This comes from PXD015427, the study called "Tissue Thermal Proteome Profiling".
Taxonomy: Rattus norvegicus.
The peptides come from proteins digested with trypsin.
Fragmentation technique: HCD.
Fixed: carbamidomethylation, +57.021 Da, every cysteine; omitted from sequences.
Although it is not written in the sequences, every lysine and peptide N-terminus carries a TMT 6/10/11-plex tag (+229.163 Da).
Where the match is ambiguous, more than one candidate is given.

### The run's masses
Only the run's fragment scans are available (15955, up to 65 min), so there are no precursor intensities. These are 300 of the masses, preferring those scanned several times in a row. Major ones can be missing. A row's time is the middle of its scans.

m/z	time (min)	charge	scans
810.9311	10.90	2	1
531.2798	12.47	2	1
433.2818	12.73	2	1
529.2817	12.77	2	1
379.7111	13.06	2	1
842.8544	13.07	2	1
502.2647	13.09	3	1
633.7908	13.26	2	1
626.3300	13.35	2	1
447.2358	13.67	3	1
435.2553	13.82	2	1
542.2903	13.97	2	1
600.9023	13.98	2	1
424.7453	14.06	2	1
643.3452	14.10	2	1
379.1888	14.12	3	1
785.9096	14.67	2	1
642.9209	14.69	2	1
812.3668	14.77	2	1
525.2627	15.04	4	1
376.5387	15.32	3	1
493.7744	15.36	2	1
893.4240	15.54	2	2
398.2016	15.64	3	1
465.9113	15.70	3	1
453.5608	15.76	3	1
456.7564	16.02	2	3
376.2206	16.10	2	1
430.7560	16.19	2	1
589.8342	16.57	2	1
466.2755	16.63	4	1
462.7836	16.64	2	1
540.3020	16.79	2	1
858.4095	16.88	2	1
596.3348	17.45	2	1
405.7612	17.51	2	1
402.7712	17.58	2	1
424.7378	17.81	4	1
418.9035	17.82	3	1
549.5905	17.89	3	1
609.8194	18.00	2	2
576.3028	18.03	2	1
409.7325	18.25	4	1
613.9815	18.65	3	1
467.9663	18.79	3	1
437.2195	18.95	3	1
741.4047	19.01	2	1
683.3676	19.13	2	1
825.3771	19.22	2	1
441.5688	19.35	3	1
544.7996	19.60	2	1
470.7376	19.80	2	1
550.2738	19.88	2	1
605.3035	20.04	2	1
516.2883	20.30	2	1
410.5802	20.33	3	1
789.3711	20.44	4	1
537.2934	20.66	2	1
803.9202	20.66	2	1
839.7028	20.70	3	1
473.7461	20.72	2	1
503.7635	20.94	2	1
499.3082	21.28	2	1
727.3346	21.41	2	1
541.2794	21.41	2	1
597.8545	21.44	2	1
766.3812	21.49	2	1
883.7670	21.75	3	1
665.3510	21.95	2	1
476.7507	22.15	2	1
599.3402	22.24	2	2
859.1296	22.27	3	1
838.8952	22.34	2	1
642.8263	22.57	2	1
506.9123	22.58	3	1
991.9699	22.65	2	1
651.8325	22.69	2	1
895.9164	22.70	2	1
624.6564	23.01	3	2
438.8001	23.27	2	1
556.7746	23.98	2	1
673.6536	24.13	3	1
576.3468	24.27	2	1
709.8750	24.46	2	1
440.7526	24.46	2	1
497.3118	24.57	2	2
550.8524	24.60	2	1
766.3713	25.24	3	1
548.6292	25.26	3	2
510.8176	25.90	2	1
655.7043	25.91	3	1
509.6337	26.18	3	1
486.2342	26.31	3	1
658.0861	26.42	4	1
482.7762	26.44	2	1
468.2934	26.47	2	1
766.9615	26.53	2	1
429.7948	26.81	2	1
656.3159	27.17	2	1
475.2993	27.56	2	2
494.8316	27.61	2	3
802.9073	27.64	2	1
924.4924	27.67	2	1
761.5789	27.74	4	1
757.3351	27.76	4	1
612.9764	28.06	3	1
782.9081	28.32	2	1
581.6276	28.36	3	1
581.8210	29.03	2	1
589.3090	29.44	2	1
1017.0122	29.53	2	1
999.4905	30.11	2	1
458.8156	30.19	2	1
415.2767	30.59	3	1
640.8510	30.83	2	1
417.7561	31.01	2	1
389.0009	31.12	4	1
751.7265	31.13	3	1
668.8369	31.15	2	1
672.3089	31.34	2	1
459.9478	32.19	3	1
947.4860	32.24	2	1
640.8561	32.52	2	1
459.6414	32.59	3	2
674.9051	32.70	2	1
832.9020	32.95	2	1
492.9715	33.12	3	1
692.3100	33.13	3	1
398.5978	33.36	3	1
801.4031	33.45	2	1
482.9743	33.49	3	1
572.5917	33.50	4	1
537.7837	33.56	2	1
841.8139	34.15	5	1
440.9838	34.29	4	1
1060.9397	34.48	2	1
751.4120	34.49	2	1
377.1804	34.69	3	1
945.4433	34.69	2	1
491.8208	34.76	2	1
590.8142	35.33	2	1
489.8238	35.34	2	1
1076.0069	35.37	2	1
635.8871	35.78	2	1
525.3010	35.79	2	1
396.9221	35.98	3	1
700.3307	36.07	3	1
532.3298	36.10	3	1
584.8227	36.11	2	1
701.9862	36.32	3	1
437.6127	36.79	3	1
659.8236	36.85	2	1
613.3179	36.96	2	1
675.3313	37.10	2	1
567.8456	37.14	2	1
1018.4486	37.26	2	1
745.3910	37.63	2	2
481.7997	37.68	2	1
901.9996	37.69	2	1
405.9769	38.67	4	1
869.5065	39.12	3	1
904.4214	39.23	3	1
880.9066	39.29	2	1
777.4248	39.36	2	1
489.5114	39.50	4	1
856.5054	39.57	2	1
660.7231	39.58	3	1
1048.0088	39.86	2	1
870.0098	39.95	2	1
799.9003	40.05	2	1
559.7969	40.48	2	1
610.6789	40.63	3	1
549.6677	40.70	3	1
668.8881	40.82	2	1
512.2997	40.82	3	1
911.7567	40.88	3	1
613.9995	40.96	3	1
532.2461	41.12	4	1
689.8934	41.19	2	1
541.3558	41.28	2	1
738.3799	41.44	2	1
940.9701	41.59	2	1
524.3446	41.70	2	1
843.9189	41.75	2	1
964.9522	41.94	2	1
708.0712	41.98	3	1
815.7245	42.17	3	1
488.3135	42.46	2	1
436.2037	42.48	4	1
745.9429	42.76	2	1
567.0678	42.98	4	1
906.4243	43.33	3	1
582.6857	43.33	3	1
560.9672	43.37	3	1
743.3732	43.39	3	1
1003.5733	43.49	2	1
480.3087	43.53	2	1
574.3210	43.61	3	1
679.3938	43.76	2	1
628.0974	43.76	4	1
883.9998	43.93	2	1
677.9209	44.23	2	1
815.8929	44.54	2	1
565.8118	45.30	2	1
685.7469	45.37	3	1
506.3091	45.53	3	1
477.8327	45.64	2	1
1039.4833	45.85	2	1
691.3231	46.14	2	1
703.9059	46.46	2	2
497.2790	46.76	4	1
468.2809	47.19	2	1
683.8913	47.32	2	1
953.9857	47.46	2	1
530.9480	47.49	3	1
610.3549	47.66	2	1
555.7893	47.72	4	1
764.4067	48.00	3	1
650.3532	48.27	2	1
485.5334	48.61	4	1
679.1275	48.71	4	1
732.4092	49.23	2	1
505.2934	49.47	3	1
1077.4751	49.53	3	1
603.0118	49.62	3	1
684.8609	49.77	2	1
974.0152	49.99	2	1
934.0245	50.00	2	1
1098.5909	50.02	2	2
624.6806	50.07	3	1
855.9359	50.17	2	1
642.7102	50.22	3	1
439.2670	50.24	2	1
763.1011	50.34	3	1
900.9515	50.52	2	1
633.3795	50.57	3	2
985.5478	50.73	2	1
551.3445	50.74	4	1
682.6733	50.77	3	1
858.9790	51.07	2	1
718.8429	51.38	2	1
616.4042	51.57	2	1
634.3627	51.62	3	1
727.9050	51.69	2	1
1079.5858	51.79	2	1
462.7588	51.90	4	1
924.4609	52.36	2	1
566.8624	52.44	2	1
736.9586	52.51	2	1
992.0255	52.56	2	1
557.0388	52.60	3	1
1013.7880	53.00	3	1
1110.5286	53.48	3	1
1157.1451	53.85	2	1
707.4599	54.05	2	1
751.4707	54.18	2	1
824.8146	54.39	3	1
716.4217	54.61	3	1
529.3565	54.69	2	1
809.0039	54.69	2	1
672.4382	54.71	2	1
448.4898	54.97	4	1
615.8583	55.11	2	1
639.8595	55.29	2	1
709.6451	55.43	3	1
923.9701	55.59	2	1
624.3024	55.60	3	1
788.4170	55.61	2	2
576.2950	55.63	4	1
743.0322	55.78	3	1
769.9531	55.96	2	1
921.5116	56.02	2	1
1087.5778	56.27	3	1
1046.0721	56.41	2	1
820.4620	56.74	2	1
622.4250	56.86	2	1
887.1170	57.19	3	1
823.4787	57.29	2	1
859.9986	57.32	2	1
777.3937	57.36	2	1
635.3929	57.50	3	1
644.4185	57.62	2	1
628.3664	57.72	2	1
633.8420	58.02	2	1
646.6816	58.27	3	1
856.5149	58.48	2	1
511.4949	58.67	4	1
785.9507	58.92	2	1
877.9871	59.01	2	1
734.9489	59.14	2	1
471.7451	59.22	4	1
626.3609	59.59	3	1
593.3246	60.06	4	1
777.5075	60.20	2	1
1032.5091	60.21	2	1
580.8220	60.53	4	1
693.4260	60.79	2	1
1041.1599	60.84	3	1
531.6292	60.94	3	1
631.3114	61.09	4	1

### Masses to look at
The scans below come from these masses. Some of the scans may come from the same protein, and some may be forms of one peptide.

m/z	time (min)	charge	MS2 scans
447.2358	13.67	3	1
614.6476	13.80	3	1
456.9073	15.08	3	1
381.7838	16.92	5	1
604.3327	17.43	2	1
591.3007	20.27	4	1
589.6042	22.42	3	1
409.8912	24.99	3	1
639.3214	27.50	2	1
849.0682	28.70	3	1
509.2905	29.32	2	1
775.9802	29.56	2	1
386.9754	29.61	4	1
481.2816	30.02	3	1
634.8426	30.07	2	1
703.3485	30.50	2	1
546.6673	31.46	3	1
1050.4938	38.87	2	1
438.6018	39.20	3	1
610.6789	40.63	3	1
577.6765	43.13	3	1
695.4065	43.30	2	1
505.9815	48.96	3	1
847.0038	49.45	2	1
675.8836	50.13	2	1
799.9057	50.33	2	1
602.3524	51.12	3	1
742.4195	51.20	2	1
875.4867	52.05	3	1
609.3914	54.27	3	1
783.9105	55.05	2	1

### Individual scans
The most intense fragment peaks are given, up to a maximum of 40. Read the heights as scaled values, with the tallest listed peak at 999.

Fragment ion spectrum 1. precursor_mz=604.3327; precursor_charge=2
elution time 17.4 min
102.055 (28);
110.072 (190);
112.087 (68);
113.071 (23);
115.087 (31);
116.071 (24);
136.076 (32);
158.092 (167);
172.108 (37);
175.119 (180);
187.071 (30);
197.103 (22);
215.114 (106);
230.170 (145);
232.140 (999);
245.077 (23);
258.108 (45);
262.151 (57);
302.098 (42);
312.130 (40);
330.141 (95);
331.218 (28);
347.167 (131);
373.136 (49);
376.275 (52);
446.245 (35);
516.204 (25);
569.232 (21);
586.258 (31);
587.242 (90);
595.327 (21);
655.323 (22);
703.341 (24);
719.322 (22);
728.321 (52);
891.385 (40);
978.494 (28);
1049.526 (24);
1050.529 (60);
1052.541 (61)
Hits:
1. TDGAEEK (prob. 90%)
Protein: Wings apart-like protein homolog (Wapl, D4ADT3)
Ion assignments: {"230.170": "tag ion", "376.275": "y1", "446.245": "b2", "102.055": "Imm-E", "331.218": "b1", "703.341": "b5", "595.327": "precursor-H2O^2"}

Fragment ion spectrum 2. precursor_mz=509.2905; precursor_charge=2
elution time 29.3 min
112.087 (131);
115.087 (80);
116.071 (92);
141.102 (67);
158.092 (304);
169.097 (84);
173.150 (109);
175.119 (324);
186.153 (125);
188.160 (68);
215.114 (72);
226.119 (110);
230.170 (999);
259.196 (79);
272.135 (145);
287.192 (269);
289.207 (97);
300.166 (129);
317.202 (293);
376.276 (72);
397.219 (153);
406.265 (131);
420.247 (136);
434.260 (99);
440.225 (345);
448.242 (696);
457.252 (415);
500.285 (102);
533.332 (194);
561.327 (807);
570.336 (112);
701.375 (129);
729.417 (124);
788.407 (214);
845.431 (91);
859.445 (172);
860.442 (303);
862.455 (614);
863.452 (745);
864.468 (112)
Hits:
1. SMIPAGGR (prob. 99%)
Protein: Pleckstrin homology-like domain, family B, member 1 (Phldb1, A0ABK0LXJ5)
Ion assignments: {"230.170": "tag ion", "561.327": "b3", "448.242": "b2", "457.252": "y5", "440.225": "y5-NH3", "175.119": "y1", "158.092": "y1-NH3", "317.202": "b1", "533.332": "a3", "272.135": "y3-NH3", "420.247": "a2", "112.087": "Imm-R-NH3", "701.375": "y7", "729.417": "b5", "570.336": "y6", "226.119": "PAG internal", "500.285": "precursor-H2O^2", "289.207": "a1", "169.097": "PA internal", "215.114": "y2-NH3", "141.102": "PA-CO internal"}

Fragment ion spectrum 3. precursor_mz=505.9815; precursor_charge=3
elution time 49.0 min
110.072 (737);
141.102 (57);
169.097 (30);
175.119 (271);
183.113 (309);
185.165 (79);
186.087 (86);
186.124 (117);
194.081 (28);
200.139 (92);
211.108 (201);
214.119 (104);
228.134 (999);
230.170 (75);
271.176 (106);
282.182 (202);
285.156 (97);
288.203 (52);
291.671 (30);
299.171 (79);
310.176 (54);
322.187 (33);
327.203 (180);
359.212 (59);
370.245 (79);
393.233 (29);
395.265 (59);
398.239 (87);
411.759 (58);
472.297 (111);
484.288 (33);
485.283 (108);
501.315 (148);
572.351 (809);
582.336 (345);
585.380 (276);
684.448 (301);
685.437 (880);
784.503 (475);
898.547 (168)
Hits:
1. ELLVHLPPVNR (prob. 95%)
Protein: Arf-GAP with Rho-GAP domain, ANK repeat and PH domain-containing protein 1 (Arap1, A0A8I6AQA1)
Ion assignments: {"110.072": "Imm-H", "582.336": "y5", "684.448": "b4", "585.380": "b3", "175.119": "y1", "472.297": "b2", "485.283": "y4", "230.170": "tag ion", "359.212": "b1", "291.671": "y5^2"}

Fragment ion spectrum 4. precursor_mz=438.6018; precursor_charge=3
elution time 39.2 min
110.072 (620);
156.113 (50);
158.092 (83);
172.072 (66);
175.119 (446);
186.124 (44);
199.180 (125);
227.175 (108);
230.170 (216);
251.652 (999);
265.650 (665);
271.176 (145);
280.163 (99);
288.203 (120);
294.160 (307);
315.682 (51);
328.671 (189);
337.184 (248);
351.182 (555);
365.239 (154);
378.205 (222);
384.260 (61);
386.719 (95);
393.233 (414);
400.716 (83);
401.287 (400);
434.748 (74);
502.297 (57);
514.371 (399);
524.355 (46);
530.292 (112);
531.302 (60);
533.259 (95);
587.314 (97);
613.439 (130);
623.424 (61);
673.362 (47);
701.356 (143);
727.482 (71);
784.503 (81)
Hits:
1. YHGNVILLR (prob. 99%)
Protein: Fatty acid synthase (Fasn, P12785)
Ion assignments: {"265.650": "b2^2", "110.072": "Imm-H", "351.182": "b4^2", "175.119": "y1", "393.233": "b1", "401.287": "y3", "514.371": "y4", "294.160": "b3^2", "230.170": "tag ion", "365.239": "a1", "271.176": "y2-NH3", "701.356": "b4", "613.439": "y5", "199.180": "IL-CO internal", "288.203": "y2", "530.292": "b2", "227.175": "IL internal", "587.314": "b3", "158.092": "y1-NH3", "400.716": "b5^2", "784.503": "y7", "727.482": "y6", "172.072": "GN internal", "384.260": "y3-NH3", "502.297": "a2", "673.362": "a4"}

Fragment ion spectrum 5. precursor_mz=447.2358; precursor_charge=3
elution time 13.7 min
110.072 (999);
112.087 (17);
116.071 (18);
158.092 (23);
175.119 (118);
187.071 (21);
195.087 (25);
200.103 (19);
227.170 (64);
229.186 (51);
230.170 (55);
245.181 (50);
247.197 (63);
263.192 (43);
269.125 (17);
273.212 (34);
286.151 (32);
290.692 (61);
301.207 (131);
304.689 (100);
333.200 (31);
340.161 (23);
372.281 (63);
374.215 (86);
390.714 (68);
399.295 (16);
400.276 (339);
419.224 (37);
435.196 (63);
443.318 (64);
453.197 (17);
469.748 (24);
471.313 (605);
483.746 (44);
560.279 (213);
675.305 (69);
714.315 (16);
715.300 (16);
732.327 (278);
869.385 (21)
Hits:
1. AVAHGDGEAQR (prob. 99%)
Protein: Fatty acid synthase (Fasn, P12785)
Ion assignments: {"110.072": "Imm-H", "471.313": "b3", "400.276": "b2", "732.327": "y7", "560.279": "y5", "301.207": "b1", "175.119": "y1", "304.689": "b4^2", "374.215": "y3", "675.305": "y6", "390.714": "b6^2", "443.318": "a3", "372.281": "a2", "435.196": "y8^2", "230.170": "tag ion", "483.746": "b8^2", "419.224": "b7^2", "273.212": "a1", "286.151": "y2-NH3", "333.200": "b5^2", "195.087": "HG internal", "158.092": "y1-NH3", "869.385": "y8", "187.071": "GE internal", "200.103": "AQ internal", "112.087": "Imm-R-NH3", "715.300": "y7-NH3", "714.315": "y7-H2O"}

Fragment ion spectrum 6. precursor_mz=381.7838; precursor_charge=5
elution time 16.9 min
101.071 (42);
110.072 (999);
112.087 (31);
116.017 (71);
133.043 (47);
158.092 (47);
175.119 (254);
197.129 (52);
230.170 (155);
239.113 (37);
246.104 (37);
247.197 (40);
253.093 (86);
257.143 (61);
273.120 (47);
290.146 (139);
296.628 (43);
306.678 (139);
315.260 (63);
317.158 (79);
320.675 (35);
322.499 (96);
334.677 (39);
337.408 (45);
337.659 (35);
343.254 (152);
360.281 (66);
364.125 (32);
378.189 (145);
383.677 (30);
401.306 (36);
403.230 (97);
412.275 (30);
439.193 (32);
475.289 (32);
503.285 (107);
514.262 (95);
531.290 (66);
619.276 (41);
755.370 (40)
Hits:
1. LCHDTHEDHQLDR (prob. 99%)
Protein: RING finger and CHY zinc finger domain-containing protein 1 (Rchy1, A6KKB6)
Ion assignments: {"110.072": "Imm-H", "175.119": "y1", "230.170": "tag ion", "343.254": "b1", "378.189": "b4^2", "290.146": "y2", "503.285": "b2", "403.230": "y3", "514.262": "y4-NH3", "253.093": "HD internal", "531.290": "y4", "315.260": "a1", "257.143": "y4-H2O^2", "133.043": "Imm-C(cam)", "158.092": "y1-NH3", "273.120": "y2-NH3", "101.071": "Imm-Q", "619.276": "b8^2", "755.370": "b4", "334.677": "y5^2", "239.113": "TH internal", "320.675": "b3^2", "475.289": "a2", "112.087": "Imm-R-NH3", "383.677": "y6-NH3^2"}

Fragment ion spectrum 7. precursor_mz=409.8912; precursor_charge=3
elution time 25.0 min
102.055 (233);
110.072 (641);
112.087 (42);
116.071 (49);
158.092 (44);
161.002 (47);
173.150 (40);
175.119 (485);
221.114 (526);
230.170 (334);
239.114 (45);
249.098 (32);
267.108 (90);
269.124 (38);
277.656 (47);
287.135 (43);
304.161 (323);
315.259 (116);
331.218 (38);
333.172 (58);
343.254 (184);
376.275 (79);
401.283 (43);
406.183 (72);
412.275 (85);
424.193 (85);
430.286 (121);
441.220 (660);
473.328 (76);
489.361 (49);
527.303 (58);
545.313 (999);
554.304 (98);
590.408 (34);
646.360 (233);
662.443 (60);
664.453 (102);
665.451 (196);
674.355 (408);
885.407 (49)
Hits:
1. ISDEIHER (prob. 99%)
Protein: SH3 domain-binding protein 5 (Sh3bp5, Q91Y80)
Ion assignments: {"545.313": "b3", "441.220": "y3", "110.072": "Imm-H", "221.114": "y3^2", "175.119": "y1", "674.355": "b4", "230.170": "tag ion", "304.161": "y2", "646.360": "a4", "102.055": "Imm-E", "343.254": "b1", "430.286": "b2", "315.259": "a1", "554.304": "y4", "267.108": "HE internal", "412.275": "b2-H2O", "424.193": "y3-NH3", "333.172": "y5-H2O^2", "527.303": "b3-H2O", "885.407": "y7", "277.656": "y4^2", "239.114": "HE-CO internal", "158.092": "y1-NH3", "287.135": "y2-NH3", "112.087": "Imm-R-NH3", "249.098": "HE-H2O internal"}

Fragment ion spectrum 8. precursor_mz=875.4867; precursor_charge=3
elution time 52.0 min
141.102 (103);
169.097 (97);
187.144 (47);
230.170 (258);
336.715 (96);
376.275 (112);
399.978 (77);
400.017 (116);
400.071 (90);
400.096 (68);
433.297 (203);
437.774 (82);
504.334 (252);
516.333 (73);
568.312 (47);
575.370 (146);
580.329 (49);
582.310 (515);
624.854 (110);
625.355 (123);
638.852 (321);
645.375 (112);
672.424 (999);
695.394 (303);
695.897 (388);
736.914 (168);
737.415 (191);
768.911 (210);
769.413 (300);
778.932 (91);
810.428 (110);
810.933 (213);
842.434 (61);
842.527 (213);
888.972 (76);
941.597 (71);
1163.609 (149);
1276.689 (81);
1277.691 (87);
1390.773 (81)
Hits:
1. SKAECEILM[Oxidation]M[Oxidation]VGLPAAGK (prob. 99%)
Protein: Heterogeneous nuclear ribonucleoprotein U-like 1 (Hnrnpul1, D4A962)
Ion assignments: {"672.424": "y5", "582.310": "b6^2", "695.897": "b8^2 13C", "638.852": "b7^2", "695.394": "b8^2", "769.413": "b9^2 13C", "230.170": "tag ion", "504.334": "y3", "842.527": "y7", "768.911": "b9^2", "433.297": "y2", "1163.609": "b6", "575.370": "y4", "376.275": "y1", "141.102": "PA-CO internal", "169.097": "PA internal", "336.715": "y5^2", "1277.691": "b7 13C", "437.774": "b4^2", "1276.689": "b7", "941.597": "y8", "842.434": "b10^2"}

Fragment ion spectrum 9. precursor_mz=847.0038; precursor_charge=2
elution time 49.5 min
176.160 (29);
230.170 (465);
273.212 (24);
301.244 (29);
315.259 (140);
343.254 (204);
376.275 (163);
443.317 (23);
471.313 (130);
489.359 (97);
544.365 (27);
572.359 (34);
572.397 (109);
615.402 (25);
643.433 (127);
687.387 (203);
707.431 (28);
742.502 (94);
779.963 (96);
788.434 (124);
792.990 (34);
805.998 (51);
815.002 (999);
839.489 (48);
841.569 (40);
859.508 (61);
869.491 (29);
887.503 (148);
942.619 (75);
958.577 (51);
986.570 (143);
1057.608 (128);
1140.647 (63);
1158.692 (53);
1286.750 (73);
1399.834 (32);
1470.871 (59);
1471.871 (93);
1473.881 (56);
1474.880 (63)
Hits:
1. IQTDTVVAM[Oxidation]LK (prob. 99%)
Protein: Porphobilinogen deaminase (Hmbs, P19356)
Ion assignments: {"815.002": "precursor-CH4SO^2", "230.170": "tag ion", "343.254": "b1", "687.387": "b4", "376.275": "y1", "887.503": "b6", "986.570": "b7", "315.259": "a1", "471.313": "b2", "1057.608": "b8", "643.433": "y4-CH4SO", "788.434": "b5", "572.397": "y3-CH4SO", "489.359": "y2", "742.502": "y5-CH4SO", "942.619": "y7-CH4SO", "1286.750": "y10-CH4SO", "1140.647": "b9-CH4SO", "859.508": "a6", "1158.692": "y9-CH4SO", "958.577": "a7", "841.569": "y6-CH4SO", "572.359": "b3", "869.491": "b6-H2O", "707.431": "y4", "544.365": "a3", "443.317": "a2"}

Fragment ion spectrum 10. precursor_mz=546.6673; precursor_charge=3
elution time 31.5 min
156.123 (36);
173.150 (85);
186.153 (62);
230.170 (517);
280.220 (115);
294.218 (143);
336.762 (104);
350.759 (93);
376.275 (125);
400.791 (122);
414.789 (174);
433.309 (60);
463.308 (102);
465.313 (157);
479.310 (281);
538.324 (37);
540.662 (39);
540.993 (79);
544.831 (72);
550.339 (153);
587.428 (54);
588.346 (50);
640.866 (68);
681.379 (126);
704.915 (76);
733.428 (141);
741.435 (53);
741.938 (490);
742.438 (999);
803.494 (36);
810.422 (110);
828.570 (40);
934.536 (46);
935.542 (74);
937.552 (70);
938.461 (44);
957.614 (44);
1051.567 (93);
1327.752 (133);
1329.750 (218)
Hits:
1. KLQEMSSK (prob. 99%)
Protein: Fatty acid synthase (Fasn, P12785)
Ion assignments: {"230.170": "tag ion", "479.310": "b4^2", "414.789": "b3^2", "550.339": "y3", "294.218": "b1^2", "681.379": "y4", "376.275": "y1", "810.422": "y5", "463.308": "y2", "350.759": "b2^2", "1051.567": "y7", "540.993": "precursor-NH3^3", "544.831": "b5^2", "587.428": "b1", "588.346": "b6^2", "957.614": "b4", "828.570": "b3", "540.662": "precursor-H2O^3"}

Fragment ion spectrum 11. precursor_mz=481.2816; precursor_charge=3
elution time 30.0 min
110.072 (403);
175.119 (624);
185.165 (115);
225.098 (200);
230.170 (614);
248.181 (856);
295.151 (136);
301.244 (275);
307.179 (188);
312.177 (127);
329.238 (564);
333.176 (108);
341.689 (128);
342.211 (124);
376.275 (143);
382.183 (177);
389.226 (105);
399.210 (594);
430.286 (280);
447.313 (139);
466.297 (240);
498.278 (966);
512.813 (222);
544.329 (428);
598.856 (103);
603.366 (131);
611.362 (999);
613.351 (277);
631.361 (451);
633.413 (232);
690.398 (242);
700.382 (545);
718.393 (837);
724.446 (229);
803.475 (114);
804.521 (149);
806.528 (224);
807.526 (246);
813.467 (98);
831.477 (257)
Hits:
1. VTNSSIIVSHR (prob. 99%)
Protein: F-box only protein 6 (Fbxo6, Q923V4)
Ion assignments: {"611.362": "y5", "498.278": "y4", "718.393": "b5", "175.119": "y1", "230.170": "tag ion", "399.210": "y3", "329.238": "b1", "700.382": "b5-H2O", "631.361": "b4", "544.329": "b3", "110.072": "Imm-H", "430.286": "b2", "613.351": "b4-H2O", "301.244": "a1", "831.477": "b6", "690.398": "a5", "724.446": "y6", "225.098": "SH internal", "382.183": "y3-NH3", "295.151": "y2-NH3", "603.366": "a4", "312.177": "y2", "813.467": "b6-H2O"}

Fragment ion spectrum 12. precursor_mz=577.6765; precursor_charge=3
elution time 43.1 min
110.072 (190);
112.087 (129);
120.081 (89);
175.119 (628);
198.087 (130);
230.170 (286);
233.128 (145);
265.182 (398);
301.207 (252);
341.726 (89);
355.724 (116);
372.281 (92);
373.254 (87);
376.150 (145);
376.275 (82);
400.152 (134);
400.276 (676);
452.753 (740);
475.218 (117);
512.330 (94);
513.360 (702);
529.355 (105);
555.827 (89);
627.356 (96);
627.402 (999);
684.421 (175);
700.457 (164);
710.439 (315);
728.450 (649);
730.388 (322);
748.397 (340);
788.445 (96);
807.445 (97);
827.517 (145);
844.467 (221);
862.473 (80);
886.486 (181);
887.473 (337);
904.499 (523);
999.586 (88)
Hits:
1. AVINTVPYDVVRR (prob. 99%)
Protein: Trimethyllysine dioxygenase, mitochondrial (Tmlhe, Q91ZW6)
Ion assignments: {"627.402": "b4", "452.753": "y7^2", "513.360": "b3", "400.276": "b2", "728.450": "b5", "175.119": "y1", "904.499": "y7", "265.182": "y4^2", "887.473": "y7-NH3", "730.388": "PYDVVR internal", "710.439": "b5-H2O", "230.170": "tag ion", "301.207": "b1", "886.486": "y7-H2O", "700.457": "a5", "376.150": "PYD internal", "827.517": "b6", "112.087": "Imm-R-NH3", "475.218": "VPYD internal", "529.355": "y4", "807.445": "y6", "627.356": "y5-NH3", "512.330": "y4-NH3", "372.281": "a2"}

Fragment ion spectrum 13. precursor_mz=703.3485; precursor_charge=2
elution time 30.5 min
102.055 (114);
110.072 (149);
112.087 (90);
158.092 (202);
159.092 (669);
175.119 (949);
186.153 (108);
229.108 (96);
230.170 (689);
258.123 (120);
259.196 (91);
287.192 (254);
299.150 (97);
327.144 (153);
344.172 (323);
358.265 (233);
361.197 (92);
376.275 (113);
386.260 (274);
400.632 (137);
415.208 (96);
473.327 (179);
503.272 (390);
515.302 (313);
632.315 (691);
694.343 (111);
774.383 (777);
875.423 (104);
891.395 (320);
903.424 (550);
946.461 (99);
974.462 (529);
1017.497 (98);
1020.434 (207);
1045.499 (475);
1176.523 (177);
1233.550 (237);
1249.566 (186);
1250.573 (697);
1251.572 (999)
Hits:
1. GVEGSDEAAWR (prob. 99%)
Protein: Neurobeachin-like 2 (Nbeal2, A0A8I6A0G8)
Ion assignments: {"175.119": "y1", "774.383": "b6", "632.315": "y5", "230.170": "tag ion", "159.092": "Imm-W", "903.424": "b7", "974.462": "b8", "1045.499": "b9", "503.272": "y4", "344.172": "y2-NH3", "891.395": "y8", "515.302": "b3", "386.260": "b2", "287.192": "b1", "358.265": "a2", "1020.434": "y9", "158.092": "y1-NH3", "258.123": "AW internal", "102.055": "Imm-E", "694.343": "precursor-H2O^2", "946.461": "a8", "1017.497": "a9", "415.208": "y3-NH3", "361.197": "y2", "259.196": "a1", "112.087": "Imm-R-NH3"}

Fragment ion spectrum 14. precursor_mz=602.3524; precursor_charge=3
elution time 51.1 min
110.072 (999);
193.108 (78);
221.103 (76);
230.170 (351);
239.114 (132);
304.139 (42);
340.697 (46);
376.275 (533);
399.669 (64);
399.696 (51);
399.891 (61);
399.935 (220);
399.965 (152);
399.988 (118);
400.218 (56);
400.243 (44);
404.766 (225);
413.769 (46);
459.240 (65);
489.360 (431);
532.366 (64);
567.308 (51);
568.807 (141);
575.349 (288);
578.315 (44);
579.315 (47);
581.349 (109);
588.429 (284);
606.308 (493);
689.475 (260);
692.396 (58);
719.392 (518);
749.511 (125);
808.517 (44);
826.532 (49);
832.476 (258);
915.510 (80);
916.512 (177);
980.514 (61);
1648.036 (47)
Hits:
1. DGGFLLM[Oxidation]HTVLK (prob. 99%)
Protein: Fatty acid synthase (Fasn, P12785)
Ion assignments: {"110.072": "Imm-H", "376.275": "y1", "719.392": "b5", "606.308": "b4", "489.360": "y2", "230.170": "tag ion", "588.429": "y3", "689.475": "y4", "832.476": "b6", "404.766": "y5-H2O^2", "239.114": "HT internal", "915.510": "b7-CH4SO", "221.103": "HT-H2O internal", "459.240": "b3", "826.532": "y5", "413.769": "y5^2", "578.315": "a4", "808.517": "y5-H2O"}

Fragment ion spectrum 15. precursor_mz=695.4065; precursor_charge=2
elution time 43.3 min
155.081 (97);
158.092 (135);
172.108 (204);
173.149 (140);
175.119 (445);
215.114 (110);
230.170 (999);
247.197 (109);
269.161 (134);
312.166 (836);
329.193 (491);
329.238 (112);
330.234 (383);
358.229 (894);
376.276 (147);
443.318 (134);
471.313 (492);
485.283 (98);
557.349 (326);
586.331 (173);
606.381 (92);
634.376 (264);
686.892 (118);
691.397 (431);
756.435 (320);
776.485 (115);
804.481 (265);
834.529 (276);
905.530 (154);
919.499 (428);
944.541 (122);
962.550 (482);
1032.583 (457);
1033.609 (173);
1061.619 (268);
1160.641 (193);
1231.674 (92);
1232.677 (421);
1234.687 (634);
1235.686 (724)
Hits:
1. QLYGITGVPGR (prob. 99%)
Protein: Complement C8 gamma chain (C8g, A0A8I5ZP72)
Ion assignments: {"230.170": "tag ion", "358.229": "b1", "312.166": "y3-NH3", "471.313": "b2", "329.193": "y3", "962.550": "b7", "1032.583": "y10", "175.119": "y1", "691.397": "b4", "919.499": "y9", "330.234": "a1", "756.435": "y8", "1061.619": "b8", "804.481": "b5", "634.376": "b3", "586.331": "y6", "905.530": "b6", "158.092": "y1-NH3", "443.318": "a2", "944.541": "b7-H2O", "686.892": "precursor-NH3^2", "776.485": "a5", "215.114": "y2-NH3", "485.283": "y5", "155.081": "PG internal", "606.381": "a3"}

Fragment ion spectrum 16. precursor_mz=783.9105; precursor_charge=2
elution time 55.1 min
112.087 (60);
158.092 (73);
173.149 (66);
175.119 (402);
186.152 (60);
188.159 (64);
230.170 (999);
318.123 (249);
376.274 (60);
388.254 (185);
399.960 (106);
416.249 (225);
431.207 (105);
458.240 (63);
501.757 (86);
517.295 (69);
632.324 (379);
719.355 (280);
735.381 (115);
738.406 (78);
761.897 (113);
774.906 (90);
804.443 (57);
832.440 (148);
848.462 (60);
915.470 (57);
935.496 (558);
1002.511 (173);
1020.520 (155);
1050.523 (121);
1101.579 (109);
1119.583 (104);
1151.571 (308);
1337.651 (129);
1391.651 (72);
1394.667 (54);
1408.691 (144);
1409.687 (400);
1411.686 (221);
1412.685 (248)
Hits:
1. WTDSITSVICR (prob. 99%)
Protein: Sushi domain containing 2 (Susd2, A0A0G2K0Q8)
Ion assignments: {"230.170": "tag ion", "935.496": "y8", "175.119": "y1", "632.324": "b3", "1151.571": "y10", "719.355": "b4", "318.123": "y2-NH3", "416.249": "b1", "388.254": "a1", "1002.511": "b7-H2O", "1020.520": "b7", "832.440": "b5", "1050.523": "y9", "735.381": "y6", "1101.579": "b8-H2O", "431.207": "y3-NH3", "1119.583": "b8", "774.906": "precursor-H2O^2", "158.092": "y1-NH3", "517.295": "b2", "112.087": "Imm-R-NH3", "848.462": "y7", "915.470": "b6-H2O", "804.443": "a5"}

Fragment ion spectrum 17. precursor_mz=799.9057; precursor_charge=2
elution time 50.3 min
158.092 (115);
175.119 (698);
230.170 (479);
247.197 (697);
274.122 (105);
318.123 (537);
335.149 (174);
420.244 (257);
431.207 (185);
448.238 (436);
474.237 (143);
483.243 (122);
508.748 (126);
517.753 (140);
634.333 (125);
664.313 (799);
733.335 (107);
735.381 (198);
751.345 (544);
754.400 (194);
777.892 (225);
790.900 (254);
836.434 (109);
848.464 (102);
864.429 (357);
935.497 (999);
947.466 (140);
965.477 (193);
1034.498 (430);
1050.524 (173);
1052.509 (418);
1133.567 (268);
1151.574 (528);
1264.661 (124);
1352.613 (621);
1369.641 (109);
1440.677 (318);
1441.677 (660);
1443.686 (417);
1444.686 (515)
Against scan 16, the neutral mass is about 31.99 Da heavier. The peaks in common include that scan's y1, y6, y7, y8 and y9. Shifted by that mass: scan 16's b1 to 448.238, b3 to 664.313, b4 to 751.345, b5 to 864.429, b7 to 1052.509.
Hits:
1. W[Dioxidation]TDSITSVICR (prob. 90%)
Protein: Sushi domain containing 2 (Susd2, A0A0G2K0Q8)
Ion assignments: {"935.497": "y8", "664.313": "b3", "175.119": "y1", "751.345": "b4", "318.123": "y2-NH3", "1151.574": "b8", "230.170": "tag ion", "448.238": "b1", "1034.498": "b7-H2O", "1052.509": "b7", "864.429": "b5", "1133.567": "b8-H2O", "420.244": "a1", "790.900": "precursor-H2O^2", "735.381": "y6", "965.477": "b6", "431.207": "y3-NH3", "335.149": "y2", "1050.524": "y9", "947.466": "b6-H2O", "634.333": "y5", "1264.661": "b9", "158.092": "y1-NH3", "836.434": "a5", "733.335": "b4-H2O", "274.122": "IC internal", "848.464": "y7"}

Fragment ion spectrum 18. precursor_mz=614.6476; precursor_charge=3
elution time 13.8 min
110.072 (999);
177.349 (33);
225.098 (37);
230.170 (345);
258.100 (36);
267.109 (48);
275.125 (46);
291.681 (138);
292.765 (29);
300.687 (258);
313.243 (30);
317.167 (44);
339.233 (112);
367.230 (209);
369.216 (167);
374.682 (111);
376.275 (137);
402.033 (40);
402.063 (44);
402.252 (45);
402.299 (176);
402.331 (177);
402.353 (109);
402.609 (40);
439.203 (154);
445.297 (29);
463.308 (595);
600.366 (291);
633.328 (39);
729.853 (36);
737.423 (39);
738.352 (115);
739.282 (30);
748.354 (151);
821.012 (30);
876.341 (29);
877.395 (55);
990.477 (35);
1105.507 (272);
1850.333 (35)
Hits:
1. HHEDEIDHHSK (prob. 99%)
Protein: ATPase inhibitor, mitochondrial (Atp5if1, Q03344)
Ion assignments: {"110.072": "Imm-H", "463.308": "y2", "230.170": "tag ion", "600.366": "y3", "1105.507": "b7", "300.687": "y3^2", "367.230": "b1", "369.216": "y4^2", "439.203": "b5^2", "748.354": "b4", "291.681": "y3-H2O^2", "376.275": "y1", "738.352": "y10^2", "339.233": "a1", "374.682": "b4^2", "877.395": "b5", "267.109": "HE internal", "275.125": "HH internal", "317.167": "b3^2", "633.328": "b3", "737.423": "y4", "225.098": "HS internal", "990.477": "b6", "445.297": "y2-H2O"}

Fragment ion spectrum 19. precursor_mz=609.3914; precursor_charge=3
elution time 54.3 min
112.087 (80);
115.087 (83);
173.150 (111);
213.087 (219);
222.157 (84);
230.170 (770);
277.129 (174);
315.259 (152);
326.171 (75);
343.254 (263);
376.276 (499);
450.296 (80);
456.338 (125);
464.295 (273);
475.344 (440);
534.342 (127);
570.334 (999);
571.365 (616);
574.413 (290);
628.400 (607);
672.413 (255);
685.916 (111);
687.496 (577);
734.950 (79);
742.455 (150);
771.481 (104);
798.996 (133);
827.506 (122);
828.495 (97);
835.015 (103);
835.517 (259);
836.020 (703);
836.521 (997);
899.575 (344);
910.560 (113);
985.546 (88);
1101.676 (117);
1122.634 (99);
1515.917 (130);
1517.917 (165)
Hits:
1. LLDTVRPDIVVK (prob. 99%)
Protein: F-box only protein 6 (Fbxo6, Q923V4)
Ion assignments: {"570.334": "b8^2", "230.170": "tag ion", "571.365": "b3", "628.400": "y9^2", "687.496": "y4", "376.276": "y1", "475.344": "y2", "899.575": "y6", "574.413": "y3", "464.295": "b6^2", "343.254": "b1", "672.413": "b4", "213.087": "PD internal", "315.259": "a1", "742.455": "y11^2", "456.338": "b2", "910.560": "b6-NH3", "685.916": "y10^2", "771.481": "b5", "1122.634": "b8-NH3", "450.296": "y6^2", "112.087": "Imm-R-NH3", "326.171": "PDI internal"}

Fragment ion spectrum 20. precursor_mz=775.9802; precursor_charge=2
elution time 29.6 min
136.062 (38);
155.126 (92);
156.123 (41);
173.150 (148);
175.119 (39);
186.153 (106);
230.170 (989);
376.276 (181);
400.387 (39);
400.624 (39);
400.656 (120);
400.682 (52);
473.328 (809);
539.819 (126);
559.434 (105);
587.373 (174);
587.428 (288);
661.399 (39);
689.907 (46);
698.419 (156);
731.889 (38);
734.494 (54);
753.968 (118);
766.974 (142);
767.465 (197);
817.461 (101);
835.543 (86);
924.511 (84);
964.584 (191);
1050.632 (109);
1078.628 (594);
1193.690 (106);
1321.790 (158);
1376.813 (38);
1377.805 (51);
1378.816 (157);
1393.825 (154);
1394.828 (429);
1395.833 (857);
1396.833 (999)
Hits:
1. KFTENPK (prob. 99%)
Protein: Hydroxyacyl-coenzyme A dehydrogenase, mitochondrial (Hadh, Q9WVK7)
Ion assignments: {"230.170": "tag ion", "473.328": "y2", "1078.628": "b5", "587.428": "b1", "767.465": "precursor-NH3^2", "964.584": "b4", "376.276": "y1", "587.373": "y3", "766.974": "precursor-H2O^2", "539.819": "b5^2", "1050.632": "a5", "559.434": "a1", "817.461": "y5", "835.543": "b3", "734.494": "b2"}

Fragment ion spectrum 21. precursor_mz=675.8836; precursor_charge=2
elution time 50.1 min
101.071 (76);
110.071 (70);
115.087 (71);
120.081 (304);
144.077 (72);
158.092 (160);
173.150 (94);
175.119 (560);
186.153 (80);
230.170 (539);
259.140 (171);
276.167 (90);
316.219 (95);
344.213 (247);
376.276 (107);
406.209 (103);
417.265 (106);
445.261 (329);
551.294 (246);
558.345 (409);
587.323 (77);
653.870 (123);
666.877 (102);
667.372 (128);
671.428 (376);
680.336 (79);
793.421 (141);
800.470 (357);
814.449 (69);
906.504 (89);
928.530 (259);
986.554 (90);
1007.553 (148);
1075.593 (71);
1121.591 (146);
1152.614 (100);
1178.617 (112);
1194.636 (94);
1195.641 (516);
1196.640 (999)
Hits:
1. NTILEQFTR (prob. 99%)
Protein: Interferon-induced helicase C domain-containing protein 1 (Ifih1, A6HLW0)
Ion assignments: {"175.119": "y1", "230.170": "tag ion", "558.345": "b3", "671.428": "b4", "800.470": "b5", "445.261": "b2", "120.081": "Imm-F", "928.530": "b6", "344.213": "b1", "551.294": "y4", "259.140": "y2-NH3", "158.092": "y1-NH3", "1007.553": "y8", "793.421": "y6", "667.372": "precursor-NH3^2", "417.265": "a2", "406.209": "y3-NH3", "666.877": "precursor-H2O^2", "316.219": "a1", "276.167": "y2", "906.504": "y7", "680.336": "y5", "101.071": "Imm-Q", "1075.593": "b7"}

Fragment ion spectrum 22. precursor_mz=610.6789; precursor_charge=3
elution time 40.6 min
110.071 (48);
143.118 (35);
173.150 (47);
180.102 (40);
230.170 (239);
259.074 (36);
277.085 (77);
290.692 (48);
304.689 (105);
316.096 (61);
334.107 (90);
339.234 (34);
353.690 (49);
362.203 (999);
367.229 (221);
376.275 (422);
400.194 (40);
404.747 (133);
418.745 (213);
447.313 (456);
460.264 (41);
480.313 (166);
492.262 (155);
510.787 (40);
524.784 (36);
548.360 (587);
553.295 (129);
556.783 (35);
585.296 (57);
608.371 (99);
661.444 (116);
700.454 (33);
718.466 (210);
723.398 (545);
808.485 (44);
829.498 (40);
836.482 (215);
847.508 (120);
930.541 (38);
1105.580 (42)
Hits:
1. HLQDLM[Oxidation]EGLTAK (prob. 99%)
Protein: DNA topoisomerase 1 (Top1, Q9WUL0) (or a close relative)
Ion assignments: {"362.203": "b4^2", "548.360": "y3", "723.398": "b4", "447.313": "y2", "376.275": "y1", "230.170": "tag ion", "367.229": "b1", "836.482": "b5", "418.745": "b5^2", "718.466": "y5", "480.313": "b2", "492.262": "b6^2", "847.508": "y6", "661.444": "y4", "304.689": "b3^2", "608.371": "b3", "334.107": "M[Oxidation]EG internal", "277.085": "M[Oxidation]E internal", "316.096": "M[Oxidation]EG-H2O internal", "585.296": "b8^2", "353.690": "b4-NH3^2", "110.071": "Imm-H", "808.485": "a5", "1105.580": "b8-CH4SO", "829.498": "y6-H2O", "930.541": "y7-CH4SO", "259.074": "M[Oxidation]E-H2O internal", "556.783": "b7^2", "339.234": "a1", "700.454": "y5-H2O"}

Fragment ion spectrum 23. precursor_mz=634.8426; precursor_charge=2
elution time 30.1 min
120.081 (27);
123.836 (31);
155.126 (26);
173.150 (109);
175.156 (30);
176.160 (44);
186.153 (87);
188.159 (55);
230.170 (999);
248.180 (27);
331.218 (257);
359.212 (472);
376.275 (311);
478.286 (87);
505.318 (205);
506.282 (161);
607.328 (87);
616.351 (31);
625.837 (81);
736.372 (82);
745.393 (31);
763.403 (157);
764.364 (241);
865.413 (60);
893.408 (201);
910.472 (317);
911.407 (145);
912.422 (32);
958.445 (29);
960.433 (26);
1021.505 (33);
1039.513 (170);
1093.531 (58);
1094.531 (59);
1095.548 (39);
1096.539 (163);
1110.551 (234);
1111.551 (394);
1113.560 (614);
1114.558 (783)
Hits: no reliable match

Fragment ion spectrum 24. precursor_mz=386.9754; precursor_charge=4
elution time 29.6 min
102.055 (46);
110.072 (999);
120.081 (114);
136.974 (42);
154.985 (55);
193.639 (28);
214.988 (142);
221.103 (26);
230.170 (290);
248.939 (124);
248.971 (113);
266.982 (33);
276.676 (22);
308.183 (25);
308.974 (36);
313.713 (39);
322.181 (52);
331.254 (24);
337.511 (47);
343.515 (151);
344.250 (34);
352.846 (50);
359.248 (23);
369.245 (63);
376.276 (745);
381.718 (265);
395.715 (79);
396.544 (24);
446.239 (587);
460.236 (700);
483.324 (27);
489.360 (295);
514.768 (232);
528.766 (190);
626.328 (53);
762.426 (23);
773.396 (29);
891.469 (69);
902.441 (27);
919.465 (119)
Hits:
1. RPCFEHLK (prob. 99%)
Protein: Afamin (Afm, P36953)
Ion assignments: {"110.072": "Imm-H", "376.276": "y1", "460.236": "b5^2", "489.360": "y2", "230.170": "tag ion", "528.766": "b6^2", "919.465": "b5", "120.081": "Imm-F", "395.715": "b4^2", "891.469": "a5", "626.328": "b3-NH3", "322.181": "b3^2", "352.846": "b6^3", "102.055": "Imm-E", "313.713": "y3^2", "773.396": "b4-NH3", "193.639": "b1^2", "483.324": "b2", "902.441": "b5-NH3", "359.248": "y1-NH3"}

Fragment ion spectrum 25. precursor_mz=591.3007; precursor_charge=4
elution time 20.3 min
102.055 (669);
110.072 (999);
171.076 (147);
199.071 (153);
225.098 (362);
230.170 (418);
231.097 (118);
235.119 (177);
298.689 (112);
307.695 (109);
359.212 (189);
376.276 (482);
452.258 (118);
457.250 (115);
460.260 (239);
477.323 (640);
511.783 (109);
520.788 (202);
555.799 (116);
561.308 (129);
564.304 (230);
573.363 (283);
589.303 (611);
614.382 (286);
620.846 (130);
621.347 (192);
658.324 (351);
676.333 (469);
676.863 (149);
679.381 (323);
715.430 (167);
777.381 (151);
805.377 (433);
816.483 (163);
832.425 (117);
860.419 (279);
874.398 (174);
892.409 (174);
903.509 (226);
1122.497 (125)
Hits:
1. ETESESTELSHSTTHTK (prob. 99%)
Protein: Adhesion G protein-coupled receptor E4 (Adgre4, A0ABK0LLS8)
Ion assignments: {"110.072": "Imm-H", "102.055": "Imm-E", "477.323": "y2", "589.303": "b3", "376.276": "y1", "676.333": "b4", "805.377": "b5", "230.170": "tag ion", "225.098": "SH internal", "658.324": "b4-H2O", "614.382": "y3", "460.260": "b2", "564.304": "y8^2", "903.509": "y6", "520.788": "y7^2", "621.347": "y9^2 13C", "359.212": "b1", "892.409": "b6", "874.398": "b6-H2O", "715.430": "y4", "816.483": "y5", "777.381": "a5", "620.846": "y9^2", "561.308": "a3", "1122.497": "b8", "231.097": "TE internal", "452.258": "y6^2", "457.250": "y10^3", "298.689": "y3-H2O^2", "307.695": "y3^2", "511.783": "y7-H2O^2"}

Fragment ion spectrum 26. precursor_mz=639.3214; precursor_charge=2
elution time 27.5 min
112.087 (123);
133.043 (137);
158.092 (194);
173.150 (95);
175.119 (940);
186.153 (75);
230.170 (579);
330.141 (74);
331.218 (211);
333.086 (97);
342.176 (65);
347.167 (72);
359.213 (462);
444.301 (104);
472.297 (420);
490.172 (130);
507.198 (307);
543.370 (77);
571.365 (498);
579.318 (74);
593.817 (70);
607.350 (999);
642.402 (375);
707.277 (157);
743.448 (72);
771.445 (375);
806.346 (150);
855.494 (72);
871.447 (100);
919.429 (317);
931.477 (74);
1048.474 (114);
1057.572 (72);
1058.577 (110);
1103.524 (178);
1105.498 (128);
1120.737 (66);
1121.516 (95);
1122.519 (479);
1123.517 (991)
Hits:
1. ELVAECGDR (prob. 99%)
Protein: GIMAP1 (Gimap1, A0JPJ5)
Ion assignments: {"175.119": "y1", "230.170": "tag ion", "571.365": "b3", "359.213": "b1", "472.297": "b2", "771.445": "b5", "642.402": "b4", "919.429": "y8", "507.198": "y4", "331.218": "a1", "158.092": "y1-NH3", "1103.524": "b8", "707.277": "y6", "806.346": "y7", "133.043": "Imm-C(cam)", "490.172": "y4-NH3", "112.087": "Imm-R-NH3", "444.301": "a2", "333.086": "CGD internal", "543.370": "a3", "330.141": "y3-NH3", "931.477": "b6", "347.167": "y3", "743.448": "a5"}

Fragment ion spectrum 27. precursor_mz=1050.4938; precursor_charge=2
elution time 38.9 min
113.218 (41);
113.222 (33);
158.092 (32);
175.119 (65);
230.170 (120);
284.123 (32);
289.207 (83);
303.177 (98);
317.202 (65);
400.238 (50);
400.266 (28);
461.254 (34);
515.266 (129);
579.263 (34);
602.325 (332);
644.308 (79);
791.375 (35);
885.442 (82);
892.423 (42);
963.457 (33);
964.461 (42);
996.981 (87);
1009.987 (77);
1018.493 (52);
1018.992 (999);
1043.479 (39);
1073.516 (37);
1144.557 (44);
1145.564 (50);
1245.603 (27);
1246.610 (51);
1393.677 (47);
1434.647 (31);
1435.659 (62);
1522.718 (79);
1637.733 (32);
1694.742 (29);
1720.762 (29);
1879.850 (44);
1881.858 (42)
Hits:
1. SM[Oxidation]DEFTASTPADLGEAGR (prob. 99%)
Protein: Wings apart-like protein homolog (Wapl, D4ADT3)
Ion assignments: {"602.325": "y6", "515.266": "b3-CH4SO", "230.170": "tag ion", "303.177": "y3", "289.207": "a1", "885.442": "y9", "644.308": "b4-CH4SO", "317.202": "b1", "175.119": "y1", "1018.493": "precursor-CH4SO^2", "400.238": "b2-CH4SO", "1145.564": "y12 13C", "1144.557": "y12", "892.423": "b6-CH4SO", "1073.516": "y11", "791.375": "b5-CH4SO", "579.263": "b3", "963.457": "b7-CH4SO", "284.123": "PAD internal", "158.092": "y1-NH3", "1245.603": "y13"}

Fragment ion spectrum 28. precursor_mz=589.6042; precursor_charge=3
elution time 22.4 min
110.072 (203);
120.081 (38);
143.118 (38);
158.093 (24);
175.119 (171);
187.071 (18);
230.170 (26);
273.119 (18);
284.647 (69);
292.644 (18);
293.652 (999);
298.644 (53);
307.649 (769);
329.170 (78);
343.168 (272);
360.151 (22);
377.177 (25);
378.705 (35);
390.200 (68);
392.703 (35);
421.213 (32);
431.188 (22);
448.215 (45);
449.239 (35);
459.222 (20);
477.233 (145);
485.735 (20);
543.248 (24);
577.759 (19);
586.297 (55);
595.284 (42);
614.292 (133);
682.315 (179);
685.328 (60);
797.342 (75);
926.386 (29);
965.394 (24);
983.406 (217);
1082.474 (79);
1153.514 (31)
Hits:
1. CSHAVGEDSFASDR (prob. 99%)
Protein: Wings apart-like protein homolog (Wapl, D4ADT3)
Ion assignments: {"307.649": "b3^2", "343.168": "b4^2", "983.406": "y9", "110.072": "Imm-H", "682.315": "y6", "175.119": "y1", "477.233": "b2", "614.292": "b3", "1082.474": "y10", "797.342": "y7", "390.200": "b1", "685.328": "b4", "586.297": "a3", "298.644": "b3-H2O^2", "448.215": "y4", "595.284": "y5", "120.081": "Imm-F", "392.703": "b5^2", "449.239": "a2", "421.213": "b6^2", "1153.514": "y11", "926.386": "y8", "230.170": "tag ion", "377.177": "y3", "543.248": "b8^2", "158.093": "y1-NH3", "965.394": "y9-H2O", "360.151": "y3-NH3", "431.188": "y4-NH3", "459.222": "b2-H2O", "485.735": "b7^2", "577.759": "b9-H2O^2", "187.071": "GE internal", "273.119": "y2-NH3"}

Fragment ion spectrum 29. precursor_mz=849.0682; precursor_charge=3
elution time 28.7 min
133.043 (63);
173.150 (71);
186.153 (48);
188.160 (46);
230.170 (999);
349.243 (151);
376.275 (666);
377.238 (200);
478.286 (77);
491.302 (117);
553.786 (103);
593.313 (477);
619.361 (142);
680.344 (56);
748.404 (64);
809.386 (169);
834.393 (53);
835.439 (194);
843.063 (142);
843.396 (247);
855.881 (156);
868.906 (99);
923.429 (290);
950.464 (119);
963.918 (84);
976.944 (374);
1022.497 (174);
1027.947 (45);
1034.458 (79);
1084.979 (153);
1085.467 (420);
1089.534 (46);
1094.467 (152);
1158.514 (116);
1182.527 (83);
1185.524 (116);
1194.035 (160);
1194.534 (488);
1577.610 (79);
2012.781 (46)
Hits:
1. FTDSENVCQERDSEQDK (prob. 99%)
Protein: Afamin (Afm, P36953)
Ion assignments: {"230.170": "tag ion", "376.275": "y1", "593.313": "b3", "1085.467": "b16^2", "976.944": "y14^2", "923.429": "b6", "843.396": "precursor-NH3^3", "377.238": "b1", "835.439": "y5", "1022.497": "b7", "809.386": "b5", "855.881": "b12^2", "1084.979": "y16^2", "349.243": "a1", "619.361": "y3", "843.063": "precursor-H2O^3", "950.464": "y6", "491.302": "y2", "553.786": "y7^2", "868.906": "y12^2", "963.918": "b14^2", "1182.527": "b8", "1034.458": "y15^2", "478.286": "b2", "748.404": "y4", "133.043": "Imm-C(cam)", "680.344": "b4", "1089.534": "y7-NH3", "1027.947": "b15^2"}

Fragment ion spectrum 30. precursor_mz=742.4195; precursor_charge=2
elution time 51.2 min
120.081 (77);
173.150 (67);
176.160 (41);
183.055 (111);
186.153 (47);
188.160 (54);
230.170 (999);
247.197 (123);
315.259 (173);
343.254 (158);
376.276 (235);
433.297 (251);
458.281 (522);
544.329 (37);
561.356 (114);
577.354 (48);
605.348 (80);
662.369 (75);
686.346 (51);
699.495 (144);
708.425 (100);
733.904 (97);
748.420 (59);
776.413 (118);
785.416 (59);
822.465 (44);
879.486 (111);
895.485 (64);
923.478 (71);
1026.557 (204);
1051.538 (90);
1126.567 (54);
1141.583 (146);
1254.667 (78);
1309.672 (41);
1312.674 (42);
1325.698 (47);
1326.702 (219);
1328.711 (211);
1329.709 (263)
Hits:
1. LDFGNFQGK (prob. 99%)
Protein: gamma-glutamylcyclotransferase (Ggct, D3ZPV8)
Ion assignments: {"230.170": "tag ion", "458.281": "b2", "433.297": "y2", "376.276": "y1", "1026.557": "y7", "315.259": "a1", "343.254": "b1", "1141.583": "y8", "776.413": "b5", "561.356": "y3", "879.486": "y6", "708.425": "y4", "733.904": "precursor-NH3^2", "1051.538": "b7", "605.348": "b3", "120.081": "Imm-F", "662.369": "b4", "923.478": "b6", "895.485": "a6", "748.420": "a5", "577.354": "a3", "822.465": "y5", "544.329": "y3-NH3"}

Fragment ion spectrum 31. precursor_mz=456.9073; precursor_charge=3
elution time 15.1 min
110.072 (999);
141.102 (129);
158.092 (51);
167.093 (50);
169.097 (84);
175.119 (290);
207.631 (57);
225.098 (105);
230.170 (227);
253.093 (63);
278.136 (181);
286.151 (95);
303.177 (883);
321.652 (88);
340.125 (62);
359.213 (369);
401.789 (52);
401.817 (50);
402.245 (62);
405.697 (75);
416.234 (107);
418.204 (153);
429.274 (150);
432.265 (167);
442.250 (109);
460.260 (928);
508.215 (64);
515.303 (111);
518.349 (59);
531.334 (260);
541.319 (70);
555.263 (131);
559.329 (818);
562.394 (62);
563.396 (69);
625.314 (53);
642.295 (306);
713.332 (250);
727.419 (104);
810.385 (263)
Hits:
1. ETVPASHDQR (prob. 99%)
Protein: Glutathione hydrolase 5 proenzyme (Ggt5, Q9QWE9)
Ion assignments: {"110.072": "Imm-H", "460.260": "b2", "303.177": "y2", "559.329": "b3", "359.213": "b1", "642.295": "y5", "175.119": "y1", "810.385": "y7", "531.334": "a3", "713.332": "y6", "230.170": "tag ion", "278.136": "y4^2", "432.265": "a2", "418.204": "y3", "555.263": "y4", "141.102": "PA-CO internal", "442.250": "b2-H2O", "225.098": "SH internal", "727.419": "b5", "286.151": "y2-NH3", "321.652": "y5^2", "169.097": "PA internal", "405.697": "y7^2", "541.319": "b3-H2O", "508.215": "PASHD internal", "253.093": "HD internal", "340.125": "SHD internal", "158.092": "y1-NH3"}

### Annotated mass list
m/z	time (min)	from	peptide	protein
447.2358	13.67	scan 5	AVAHGDGEAQR	Fasn
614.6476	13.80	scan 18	HHEDEIDHHSK	Atp5if1
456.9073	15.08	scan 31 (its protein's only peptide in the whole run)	ETVPASHDQR	Ggt5 (rests on one peptide)
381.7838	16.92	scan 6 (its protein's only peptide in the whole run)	LCHDTHEDHQLDR	Rchy1 (rests on one peptide)
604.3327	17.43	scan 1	TDGAEEK	Wapl
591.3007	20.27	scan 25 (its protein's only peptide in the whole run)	ETESESTELSHSTTHTK	Adgre4 (rests on one peptide)
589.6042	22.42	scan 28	CSHAVGEDSFASDR	Wapl
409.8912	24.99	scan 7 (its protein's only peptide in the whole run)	ISDEIHER	Sh3bp5 (rests on one peptide)
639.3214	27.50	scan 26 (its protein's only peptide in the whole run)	ELVAECGDR	Gimap1 (rests on one peptide)
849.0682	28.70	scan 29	FTDSENVCQERDSEQDK	Afm
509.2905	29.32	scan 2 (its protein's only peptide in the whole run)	SMIPAGGR	Phldb1 (rests on one peptide)
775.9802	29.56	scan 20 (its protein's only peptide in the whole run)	KFTENPK	Hadh (rests on one peptide)
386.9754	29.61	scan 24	RPCFEHLK	Afm
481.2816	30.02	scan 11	VTNSSIIVSHR	Fbxo6
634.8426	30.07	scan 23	unknown	-
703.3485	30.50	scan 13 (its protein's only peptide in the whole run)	GVEGSDEAAWR	Nbeal2 (rests on one peptide)
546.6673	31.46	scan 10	KLQEMSSK	Fasn
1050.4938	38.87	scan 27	SM[Oxidation]DEFTASTPADLGEAGR	Wapl
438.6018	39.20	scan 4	YHGNVILLR	Fasn
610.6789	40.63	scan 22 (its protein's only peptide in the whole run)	HLQDLM[Oxidation]EGLTAK	Top1 (or a close relative) (rests on one peptide)
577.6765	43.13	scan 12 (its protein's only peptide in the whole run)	AVINTVPYDVVRR	Tmlhe (rests on one peptide)
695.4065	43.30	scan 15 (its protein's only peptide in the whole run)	QLYGITGVPGR	C8g (rests on one peptide)
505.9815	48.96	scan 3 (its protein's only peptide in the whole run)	ELLVHLPPVNR	Arap1 (rests on one peptide)
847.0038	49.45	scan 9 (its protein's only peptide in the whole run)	IQTDTVVAM[Oxidation]LK	Hmbs (rests on one peptide)
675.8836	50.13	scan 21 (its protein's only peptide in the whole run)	NTILEQFTR	Ifih1 (rests on one peptide)
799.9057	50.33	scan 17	W[Dioxidation]TDSITSVICR	Susd2
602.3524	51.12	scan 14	DGGFLLM[Oxidation]HTVLK	Fasn
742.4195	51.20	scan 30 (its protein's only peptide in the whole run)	LDFGNFQGK	Ggct (rests on one peptide)
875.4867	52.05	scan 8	SKAECEILM[Oxidation]M[Oxidation]VGLPAAGK	Hnrnpul1
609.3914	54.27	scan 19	LLDTVRPDIVVK	Fbxo6
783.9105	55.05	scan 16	WTDSITSVICR	Susd2

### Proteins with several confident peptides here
- Scans 1, 27 and 28: 3 peptides of Wings apart-like protein homolog (Wapl, D4ADT3). These scans cover residues 119-132, 387-404 and 1095-1101 of its 1198 residues.
- Scans 4, 5, 10 and 14: 4 peptides of Fatty acid synthase (Fasn, P12785). These scans cover residues 1333-1344, 2110-2120, 2181-2188 and 2433-2441 of its 2505 residues.
- Scans 11 and 19: 2 peptides of F-box only protein 6 (Fbxo6, Q923V4). These scans cover residues 148-159 and 241-251 of its 284 residues.
- Scans 24 and 29: 2 peptides of Afamin (Afm, P36953). These scans cover residues 333-349 and 507-514 of its 608 residues.